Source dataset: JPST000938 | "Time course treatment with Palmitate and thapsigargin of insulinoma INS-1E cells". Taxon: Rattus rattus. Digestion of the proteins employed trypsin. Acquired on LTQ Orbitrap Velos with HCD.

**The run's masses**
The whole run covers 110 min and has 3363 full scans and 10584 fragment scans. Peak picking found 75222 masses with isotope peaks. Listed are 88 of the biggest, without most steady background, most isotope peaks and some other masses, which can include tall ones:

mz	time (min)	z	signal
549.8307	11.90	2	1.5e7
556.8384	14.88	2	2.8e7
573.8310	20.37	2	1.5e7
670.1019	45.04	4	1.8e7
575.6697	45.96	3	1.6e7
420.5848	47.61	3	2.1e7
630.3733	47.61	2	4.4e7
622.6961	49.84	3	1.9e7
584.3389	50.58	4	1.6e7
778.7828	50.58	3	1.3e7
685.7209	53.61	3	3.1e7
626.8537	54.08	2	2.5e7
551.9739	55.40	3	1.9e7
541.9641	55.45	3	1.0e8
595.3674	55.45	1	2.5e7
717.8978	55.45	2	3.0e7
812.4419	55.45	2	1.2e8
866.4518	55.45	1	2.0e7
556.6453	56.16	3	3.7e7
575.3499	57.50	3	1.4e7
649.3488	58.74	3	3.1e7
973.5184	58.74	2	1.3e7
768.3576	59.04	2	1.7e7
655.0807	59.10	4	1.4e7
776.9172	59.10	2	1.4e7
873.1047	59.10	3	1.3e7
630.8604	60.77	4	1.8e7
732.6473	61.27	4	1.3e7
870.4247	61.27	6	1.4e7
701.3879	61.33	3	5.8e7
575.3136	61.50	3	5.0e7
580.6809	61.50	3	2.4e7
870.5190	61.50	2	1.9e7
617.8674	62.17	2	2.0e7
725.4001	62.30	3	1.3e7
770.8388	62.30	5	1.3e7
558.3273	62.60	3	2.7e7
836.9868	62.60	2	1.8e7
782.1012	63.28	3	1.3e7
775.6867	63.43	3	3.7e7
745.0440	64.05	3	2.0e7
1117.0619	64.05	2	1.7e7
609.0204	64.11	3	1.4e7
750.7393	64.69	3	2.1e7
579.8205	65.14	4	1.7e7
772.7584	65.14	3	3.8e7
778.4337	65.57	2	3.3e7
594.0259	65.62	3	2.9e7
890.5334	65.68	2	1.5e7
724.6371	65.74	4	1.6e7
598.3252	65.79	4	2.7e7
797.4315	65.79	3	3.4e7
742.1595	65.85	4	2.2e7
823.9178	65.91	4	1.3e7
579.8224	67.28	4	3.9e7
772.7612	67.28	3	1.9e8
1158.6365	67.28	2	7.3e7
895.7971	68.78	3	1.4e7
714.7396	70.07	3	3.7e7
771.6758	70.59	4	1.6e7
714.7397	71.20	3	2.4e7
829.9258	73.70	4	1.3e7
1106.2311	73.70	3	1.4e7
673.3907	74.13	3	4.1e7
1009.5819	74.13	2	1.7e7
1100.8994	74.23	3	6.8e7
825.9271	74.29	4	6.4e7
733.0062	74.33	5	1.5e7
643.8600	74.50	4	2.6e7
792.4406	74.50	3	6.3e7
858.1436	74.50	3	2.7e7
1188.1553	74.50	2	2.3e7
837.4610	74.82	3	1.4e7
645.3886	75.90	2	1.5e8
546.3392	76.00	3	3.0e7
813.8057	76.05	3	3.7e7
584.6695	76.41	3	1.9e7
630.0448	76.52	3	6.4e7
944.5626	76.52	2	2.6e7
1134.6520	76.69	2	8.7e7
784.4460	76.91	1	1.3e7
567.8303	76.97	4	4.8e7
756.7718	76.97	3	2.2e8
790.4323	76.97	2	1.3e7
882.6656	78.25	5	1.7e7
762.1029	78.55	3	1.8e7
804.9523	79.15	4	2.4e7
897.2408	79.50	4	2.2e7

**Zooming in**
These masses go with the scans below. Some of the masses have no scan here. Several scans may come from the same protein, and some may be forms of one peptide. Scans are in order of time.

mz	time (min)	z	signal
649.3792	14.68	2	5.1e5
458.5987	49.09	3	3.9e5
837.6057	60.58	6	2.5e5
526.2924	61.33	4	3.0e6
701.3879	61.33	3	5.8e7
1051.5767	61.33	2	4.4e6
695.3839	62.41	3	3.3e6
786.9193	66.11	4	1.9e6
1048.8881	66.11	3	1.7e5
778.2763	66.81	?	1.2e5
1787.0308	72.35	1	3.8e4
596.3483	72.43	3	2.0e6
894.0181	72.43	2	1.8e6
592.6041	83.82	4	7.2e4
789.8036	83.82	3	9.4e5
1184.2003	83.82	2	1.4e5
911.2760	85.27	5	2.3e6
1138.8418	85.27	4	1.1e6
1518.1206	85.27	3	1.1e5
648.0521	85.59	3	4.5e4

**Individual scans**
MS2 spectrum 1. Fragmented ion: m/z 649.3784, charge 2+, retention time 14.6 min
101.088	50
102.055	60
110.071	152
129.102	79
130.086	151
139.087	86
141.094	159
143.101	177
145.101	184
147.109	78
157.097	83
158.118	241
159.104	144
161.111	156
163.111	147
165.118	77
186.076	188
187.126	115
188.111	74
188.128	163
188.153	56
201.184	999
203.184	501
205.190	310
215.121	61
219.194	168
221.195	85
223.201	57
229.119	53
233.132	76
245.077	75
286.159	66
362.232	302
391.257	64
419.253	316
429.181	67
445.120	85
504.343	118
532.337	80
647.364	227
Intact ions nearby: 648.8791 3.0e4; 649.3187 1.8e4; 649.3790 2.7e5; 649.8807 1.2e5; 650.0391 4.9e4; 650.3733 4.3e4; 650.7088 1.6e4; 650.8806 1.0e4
Sequence: [iTRAQ8plex]-GGLDEAK[iTRAQ8plex] (prob. 75%)
Protein: Tetratricopeptide repeat domain 39C (Ttc39c, A0A0G2JXC8, Rattus norvegicus), if the peptide is right
Interpreted peaks:
102.06,immonium E
362.23,b1+
391.26,a2+
419.25,b2+
504.34,a3+
532.34,b3+
647.36,b4+

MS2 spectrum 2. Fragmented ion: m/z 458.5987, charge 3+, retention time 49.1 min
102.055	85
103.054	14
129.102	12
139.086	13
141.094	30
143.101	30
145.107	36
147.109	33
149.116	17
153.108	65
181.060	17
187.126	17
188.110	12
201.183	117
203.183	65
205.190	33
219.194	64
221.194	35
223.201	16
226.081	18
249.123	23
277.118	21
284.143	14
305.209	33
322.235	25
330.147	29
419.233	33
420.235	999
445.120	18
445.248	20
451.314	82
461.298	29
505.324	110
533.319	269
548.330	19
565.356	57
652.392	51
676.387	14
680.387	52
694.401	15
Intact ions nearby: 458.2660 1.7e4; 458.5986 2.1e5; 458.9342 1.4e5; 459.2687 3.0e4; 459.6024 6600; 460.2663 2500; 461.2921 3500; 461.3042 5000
Sequence: not identified

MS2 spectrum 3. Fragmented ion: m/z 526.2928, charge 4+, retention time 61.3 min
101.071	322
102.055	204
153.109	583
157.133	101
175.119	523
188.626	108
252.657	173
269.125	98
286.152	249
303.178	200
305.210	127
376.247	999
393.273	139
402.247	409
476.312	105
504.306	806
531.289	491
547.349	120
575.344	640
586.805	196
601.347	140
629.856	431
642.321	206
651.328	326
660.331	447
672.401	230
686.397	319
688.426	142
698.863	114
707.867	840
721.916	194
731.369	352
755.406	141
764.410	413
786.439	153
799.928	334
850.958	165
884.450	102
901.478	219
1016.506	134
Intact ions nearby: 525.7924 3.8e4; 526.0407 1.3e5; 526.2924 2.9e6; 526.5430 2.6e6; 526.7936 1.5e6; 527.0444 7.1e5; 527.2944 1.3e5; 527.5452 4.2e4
Sequence: [iTRAQ8plex]-AQALLERDGLAEEVQR (prob. 99%)
Protein: Alpha-internexin (Ina, P23565, Rattus norvegicus)
Interpreted peaks:
101.07,immonium Q
102.06,immonium E
175.12,y1+
286.15,y2-NH3+
303.18,y2+
305.21,whole tag
376.25,b1+
402.25,y3+
476.31,a2+
504.31,b2+
531.29,y4+
547.35,a3+
575.34,b3+
586.81,y10++
601.35,b8++
629.86,b9++
642.32,y5-H2O+
651.33,y11++
660.33,y5+
686.40,b10++
688.43,b4+
698.86,y12-H2O++
707.87,y12++
721.92,b11++
731.37,y6+
755.41,y13-H2O++
764.41,y13++
786.44,b12++
799.93,y14++
850.96,b13++
884.45,y8-NH3+
901.48,y8+
1016.51,y9+

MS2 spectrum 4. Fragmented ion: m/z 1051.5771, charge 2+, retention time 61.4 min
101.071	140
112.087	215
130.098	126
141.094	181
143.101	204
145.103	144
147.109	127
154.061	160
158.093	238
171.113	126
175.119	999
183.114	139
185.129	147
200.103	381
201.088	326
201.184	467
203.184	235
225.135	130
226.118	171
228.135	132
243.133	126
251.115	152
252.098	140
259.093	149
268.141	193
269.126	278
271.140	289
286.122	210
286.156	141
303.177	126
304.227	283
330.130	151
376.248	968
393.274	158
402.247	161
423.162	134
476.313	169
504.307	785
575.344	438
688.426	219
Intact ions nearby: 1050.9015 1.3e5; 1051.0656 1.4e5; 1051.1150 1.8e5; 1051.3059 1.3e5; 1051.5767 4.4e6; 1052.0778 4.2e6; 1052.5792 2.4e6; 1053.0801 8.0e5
The same neutral mass as scan 3, in a different charge state and at about the same time. Shared peaks include scan 3's b1+, b2+, b3+, b4+, y1+, y2+ and y3+.
Sequence: [iTRAQ8plex]-AQALLERDGLAEEVQR (prob. 90%)
Protein: Alpha-internexin (Ina, P23565, Rattus norvegicus)
Interpreted peaks:
101.07,immonium Q
112.09,immonium R-NH3
158.09,y1-NH3+
171.11,GL internal
175.12,y1+
185.13,AL internal
200.10,QA internal
201.09,AE internal
228.14,VQ internal
243.13,LE internal
259.09,EE internal
303.18,y2+
330.13,AEE internal
376.25,b1+
402.25,y3+
476.31,a2+
504.31,b2+
575.34,b3+
688.43,b4+

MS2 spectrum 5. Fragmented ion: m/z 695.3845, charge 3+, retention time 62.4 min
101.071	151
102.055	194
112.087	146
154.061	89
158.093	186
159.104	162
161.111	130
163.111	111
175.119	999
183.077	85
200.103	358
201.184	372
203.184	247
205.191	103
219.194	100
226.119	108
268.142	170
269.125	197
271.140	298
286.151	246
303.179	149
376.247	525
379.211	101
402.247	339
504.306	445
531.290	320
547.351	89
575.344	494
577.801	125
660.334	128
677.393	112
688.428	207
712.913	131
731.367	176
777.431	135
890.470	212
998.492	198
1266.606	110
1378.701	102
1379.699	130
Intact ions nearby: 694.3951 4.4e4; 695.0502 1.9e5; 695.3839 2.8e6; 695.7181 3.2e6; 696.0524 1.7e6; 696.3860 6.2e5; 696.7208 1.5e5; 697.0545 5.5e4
Compared with scan 4, this peptide measures about 18.01 Da lighter. The peaks in common include that scan's b1+, b2+, b3+, b4+, y1+, y2+ and y3+.
Sequence: [iTRAQ8plex]-AQALLERD[Dehydrated]GLAEEVQR (prob. 85%)
Protein: Alpha-internexin (Ina, P23565, Rattus norvegicus)
Interpreted peaks:
101.07,immonium Q
102.06,immonium E
112.09,immonium R-NH3
158.09,y1-NH3+
175.12,y1+
200.10,QA internal
286.15,y2-NH3+
303.18,y2+
376.25,b1+
402.25,y3+
504.31,b2+
531.29,y4+
547.35,a3+
575.34,b3+
577.80,y10++
660.33,y5+
677.39,b10++
688.43,b4+
712.91,b11++
731.37,y6+
777.43,b12++
998.49,y9+
1266.61,y11-NH3+
1378.70,y12-H2O+
1379.70,y12-NH3+

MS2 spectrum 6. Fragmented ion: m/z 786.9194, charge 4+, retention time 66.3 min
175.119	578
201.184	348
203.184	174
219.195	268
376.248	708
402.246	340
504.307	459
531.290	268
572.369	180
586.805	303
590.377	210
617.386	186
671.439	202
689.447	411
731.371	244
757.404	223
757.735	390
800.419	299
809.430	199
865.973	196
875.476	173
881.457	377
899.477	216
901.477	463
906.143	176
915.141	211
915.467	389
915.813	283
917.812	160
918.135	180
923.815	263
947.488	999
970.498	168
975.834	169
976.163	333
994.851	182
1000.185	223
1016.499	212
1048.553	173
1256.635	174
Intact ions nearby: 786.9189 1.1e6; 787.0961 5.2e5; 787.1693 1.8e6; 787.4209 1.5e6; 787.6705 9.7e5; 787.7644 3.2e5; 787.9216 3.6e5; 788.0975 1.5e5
Relative to scan 3, the neutral mass is about 1042.51 Da heavier. The peaks in common include that scan's b2+, y1+, y3+, y4+, y6+, y8+, y9+ and y10++.
Sequence: [iTRAQ8plex]-AQLEEASSARAQALLERDGLAEEVQR (prob. 99%)
Protein: Alpha-internexin (Ina, P23565, Rattus norvegicus)
Interpreted peaks:
175.12,y1+
376.25,b1+
402.25,y3+
504.31,b2+
531.29,y4+
586.81,y10++
617.39,b3+
731.37,y6+
757.40,y21+++
757.74,y21+++ isotope
800.42,y22+++
809.43,b13++
865.97,b14++
875.48,b5+
899.48,y16++
901.48,y8+
915.14,b23+++
915.47,b23+++ isotope
915.81,b23+++ 2nd isotope
923.82,y25+++
1016.50,y9+

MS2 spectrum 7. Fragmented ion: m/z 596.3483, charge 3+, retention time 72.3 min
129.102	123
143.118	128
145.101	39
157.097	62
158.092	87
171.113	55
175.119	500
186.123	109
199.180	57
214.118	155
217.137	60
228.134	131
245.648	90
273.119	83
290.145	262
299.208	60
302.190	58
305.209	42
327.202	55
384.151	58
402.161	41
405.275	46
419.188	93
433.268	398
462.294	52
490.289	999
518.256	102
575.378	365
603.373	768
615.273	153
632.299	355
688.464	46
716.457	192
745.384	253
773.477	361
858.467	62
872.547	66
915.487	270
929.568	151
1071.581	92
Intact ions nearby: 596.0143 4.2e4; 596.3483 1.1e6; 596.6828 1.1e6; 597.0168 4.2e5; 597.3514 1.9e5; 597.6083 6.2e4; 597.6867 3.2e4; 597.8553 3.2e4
Sequence: [iTRAQ8plex]-QGLIGVGLINVEDR (prob. 99%)
Protein: Protein strawberry notch homolog 1 (Sbno1, Q5BJL5, Rattus norvegicus)
Interpreted peaks:
129.10,GV-CO internal
143.12,GL-CO internal
157.10,GV internal
158.09,y1-NH3+
171.11,GL internal
175.12,y1+
186.12,NV-CO internal
214.12,NV internal
228.13,IN internal
273.12,y2-NH3+
290.15,y2+
305.21,whole tag
327.20,INV internal
402.16,y3-NH3+
405.28,a1+
419.19,y3+
433.27,b1+
462.29,a2+
490.29,b2+
518.26,y4+
575.38,a3+
603.37,b3+
615.27,y5-NH3+
632.30,y5+
688.46,a4+
716.46,b4+
745.38,y6+
773.48,b5+
858.47,y7+
872.55,b6+
915.49,y8+
929.57,b7+
1071.58,y10+

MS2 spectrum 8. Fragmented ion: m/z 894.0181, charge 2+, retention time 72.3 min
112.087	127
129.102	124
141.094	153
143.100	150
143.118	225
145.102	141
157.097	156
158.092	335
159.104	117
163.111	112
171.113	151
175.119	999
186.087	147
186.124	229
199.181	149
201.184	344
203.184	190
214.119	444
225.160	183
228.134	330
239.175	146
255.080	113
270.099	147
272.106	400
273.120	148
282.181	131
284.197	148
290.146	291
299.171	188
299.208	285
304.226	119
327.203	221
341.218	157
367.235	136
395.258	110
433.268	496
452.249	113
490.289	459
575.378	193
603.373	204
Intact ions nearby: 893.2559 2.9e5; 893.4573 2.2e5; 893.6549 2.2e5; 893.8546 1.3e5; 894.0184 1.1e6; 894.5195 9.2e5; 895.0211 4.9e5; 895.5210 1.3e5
Same neutral mass as scan 7, at another charge and at about the same time. Shared peaks include that scan's b1+, b2+, b3+, y1+ and y2+.
Sequence: [iTRAQ8plex]-QGLIGVGLINVEDR (prob. 90%)
Protein: Protein strawberry notch homolog 1 (Sbno1, Q5BJL5, Rattus norvegicus)
Interpreted peaks:
112.09,immonium R-NH3
158.09,y1-NH3+
175.12,y1+
214.12,GVG internal
273.12,y2-NH3+
284.20,GLI internal
290.15,y2+
327.20,INV internal
341.22,LIN internal
433.27,b1+
490.29,b2+
575.38,a3+
603.37,b3+

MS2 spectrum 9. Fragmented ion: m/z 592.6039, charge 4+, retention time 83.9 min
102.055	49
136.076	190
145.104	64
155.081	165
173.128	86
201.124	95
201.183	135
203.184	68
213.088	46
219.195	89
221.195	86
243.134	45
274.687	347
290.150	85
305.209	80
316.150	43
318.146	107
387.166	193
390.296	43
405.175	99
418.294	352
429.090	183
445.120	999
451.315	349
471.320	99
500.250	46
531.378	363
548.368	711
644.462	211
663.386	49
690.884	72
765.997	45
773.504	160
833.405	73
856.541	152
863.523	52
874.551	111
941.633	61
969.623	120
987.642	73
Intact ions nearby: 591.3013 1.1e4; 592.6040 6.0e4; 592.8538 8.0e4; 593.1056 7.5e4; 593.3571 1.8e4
Sequence: [iTRAQ8plex]-LLLETLPGYSLSLDPK[iTRAQ8plex] (prob. 99%)
Protein: Trafficking protein particle complex subunit 9 (Trappc9, E9PU02, Rattus norvegicus)
Interpreted peaks:
102.06,immonium E
136.08,immonium Y
155.08,PG internal
173.13,SL-CO internal
201.12,SL internal
213.09,DP internal
243.13,LE internal
274.69,y2++
305.21,whole tag
316.15,SLD internal
318.15,PGY internal
390.30,a1+
405.18,PGYS internal
418.29,b1+
451.32,y1+
531.38,b2+
548.37,y2+
644.46,b3+
690.88,y10++
773.50,b4+
856.54,b5-H2O+
874.55,b5+
969.62,b6-H2O+
987.64,b6+

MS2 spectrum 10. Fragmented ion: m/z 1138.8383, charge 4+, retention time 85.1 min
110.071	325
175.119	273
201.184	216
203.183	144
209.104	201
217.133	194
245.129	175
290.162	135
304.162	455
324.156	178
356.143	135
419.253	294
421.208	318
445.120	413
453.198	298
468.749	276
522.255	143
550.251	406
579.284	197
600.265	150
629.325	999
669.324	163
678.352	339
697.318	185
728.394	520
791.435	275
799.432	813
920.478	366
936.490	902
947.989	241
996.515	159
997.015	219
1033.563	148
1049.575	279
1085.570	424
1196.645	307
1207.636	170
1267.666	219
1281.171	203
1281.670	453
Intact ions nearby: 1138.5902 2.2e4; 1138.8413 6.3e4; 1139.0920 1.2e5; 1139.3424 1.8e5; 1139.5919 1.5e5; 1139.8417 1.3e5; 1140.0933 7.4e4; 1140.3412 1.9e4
Sequence: [iTRAQ8plex]-NC[Carbamidomethyl]VIELNFGQK[iTRAQ8plex]EEPFFPPPEEFVFIHAVPVEER (prob. 99%)
Protein: Heterogeneous nuclear ribonucleoprotein U-like protein 2 (Hnrnpul2, A6HZV0, Rattus norvegicus)
Interpreted peaks:
110.07,immonium H
175.12,y1+
209.10,HA internal
217.13,PF-CO internal
245.13,PF internal
304.16,y2+
324.16,PPE internal
356.14,EEP internal
419.25,b1+
421.21,PPPE internal
453.20,PPEE internal
468.75,y8++
550.25,PPPEE internal
579.28,b2+
600.27,PPEEF internal
629.33,y5+
678.35,b3+
697.32,PPPEEF internal
728.39,y6+
791.44,b4+
799.43,y7+
920.48,b5+
936.49,y8+
947.99,y16++
996.52,y17++
997.02,y17++ isotope
1033.56,b6+
1049.58,y9+
1085.57,b13++
1196.65,y10+
1207.64,b15++
1281.17,b16++
1281.67,b16++ isotope

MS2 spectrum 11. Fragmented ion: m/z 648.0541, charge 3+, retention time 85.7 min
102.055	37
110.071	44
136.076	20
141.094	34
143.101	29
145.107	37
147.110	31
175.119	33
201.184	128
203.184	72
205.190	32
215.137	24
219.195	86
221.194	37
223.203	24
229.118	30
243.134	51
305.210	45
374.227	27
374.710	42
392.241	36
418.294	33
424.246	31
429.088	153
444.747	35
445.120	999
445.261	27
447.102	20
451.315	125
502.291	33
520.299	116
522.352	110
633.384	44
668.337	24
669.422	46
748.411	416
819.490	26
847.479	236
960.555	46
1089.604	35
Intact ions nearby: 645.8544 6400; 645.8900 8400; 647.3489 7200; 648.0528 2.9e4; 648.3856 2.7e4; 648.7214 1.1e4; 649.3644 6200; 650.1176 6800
Sequence: [iTRAQ8plex]-SQLDVLEALFAK[iTRAQ8plex] (prob. 99%)
Protein: Homeobox protein OTX1 (Otx1, Q63410, Rattus norvegicus)
Interpreted peaks:
102.06,immonium E
305.21,whole tag
392.24,b1+
451.32,y1+
502.29,b2-H2O+
520.30,b2+
522.35,y2+
633.38,b3+
669.42,y3+
748.41,b4+
819.49,a5+
847.48,b5+
960.56,b6+
1089.60,b7+

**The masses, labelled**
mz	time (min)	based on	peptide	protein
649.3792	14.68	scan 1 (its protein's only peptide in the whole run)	[iTRAQ8plex]-GGLDEAK[iTRAQ8plex] (uncertain)	Ttc39c, if the peptide is right (rests on one peptide)
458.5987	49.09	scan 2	no label	-
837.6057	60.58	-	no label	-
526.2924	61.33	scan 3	[iTRAQ8plex]-AQALLERDGLAEEVQR	Ina
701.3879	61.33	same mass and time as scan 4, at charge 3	[iTRAQ8plex]-AQALLERDGLAEEVQR	Ina
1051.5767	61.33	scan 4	[iTRAQ8plex]-AQALLERDGLAEEVQR	Ina
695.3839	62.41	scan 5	[iTRAQ8plex]-AQALLERD[Dehydrated]GLAEEVQR	Ina
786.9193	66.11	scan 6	[iTRAQ8plex]-AQLEEASSARAQALLERDGLAEEVQR	Ina
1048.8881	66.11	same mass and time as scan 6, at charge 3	[iTRAQ8plex]-AQLEEASSARAQALLERDGLAEEVQR	Ina
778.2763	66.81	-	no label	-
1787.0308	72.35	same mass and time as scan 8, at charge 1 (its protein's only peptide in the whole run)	[iTRAQ8plex]-QGLIGVGLINVEDR	Sbno1 (rests on one peptide)
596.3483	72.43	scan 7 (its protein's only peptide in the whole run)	[iTRAQ8plex]-QGLIGVGLINVEDR	Sbno1 (rests on one peptide)
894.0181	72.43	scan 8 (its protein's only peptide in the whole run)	[iTRAQ8plex]-QGLIGVGLINVEDR	Sbno1 (rests on one peptide)
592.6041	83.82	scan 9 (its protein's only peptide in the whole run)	[iTRAQ8plex]-LLLETLPGYSLSLDPK[iTRAQ8plex]	Trappc9 (rests on one peptide)
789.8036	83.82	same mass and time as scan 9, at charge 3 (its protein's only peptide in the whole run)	[iTRAQ8plex]-LLLETLPGYSLSLDPK[iTRAQ8plex]	Trappc9 (rests on one peptide)
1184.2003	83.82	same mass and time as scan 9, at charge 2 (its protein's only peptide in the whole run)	[iTRAQ8plex]-LLLETLPGYSLSLDPK[iTRAQ8plex]	Trappc9 (rests on one peptide)
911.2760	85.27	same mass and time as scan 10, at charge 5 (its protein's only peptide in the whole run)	[iTRAQ8plex]-NC[Carbamidomethyl]VIELNFGQK[iTRAQ8plex]EEPFFPPPEEFVFIHAVPVEER	Hnrnpul2 (rests on one peptide)
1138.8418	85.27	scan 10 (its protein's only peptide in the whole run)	[iTRAQ8plex]-NC[Carbamidomethyl]VIELNFGQK[iTRAQ8plex]EEPFFPPPEEFVFIHAVPVEER	Hnrnpul2 (rests on one peptide)
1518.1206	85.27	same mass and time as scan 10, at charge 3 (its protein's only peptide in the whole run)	[iTRAQ8plex]-NC[Carbamidomethyl]VIELNFGQK[iTRAQ8plex]EEPFFPPPEEFVFIHAVPVEER	Hnrnpul2 (rests on one peptide)
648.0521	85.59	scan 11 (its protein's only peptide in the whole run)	[iTRAQ8plex]-SQLDVLEALFAK[iTRAQ8plex]	Otx1 (rests on one peptide)

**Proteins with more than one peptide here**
- Scans 3, 4, 5 and 6: 2 peptides of Alpha-internexin (Ina, P23565, Rattus norvegicus). These scans cover residues 152-177 of its 505 residues.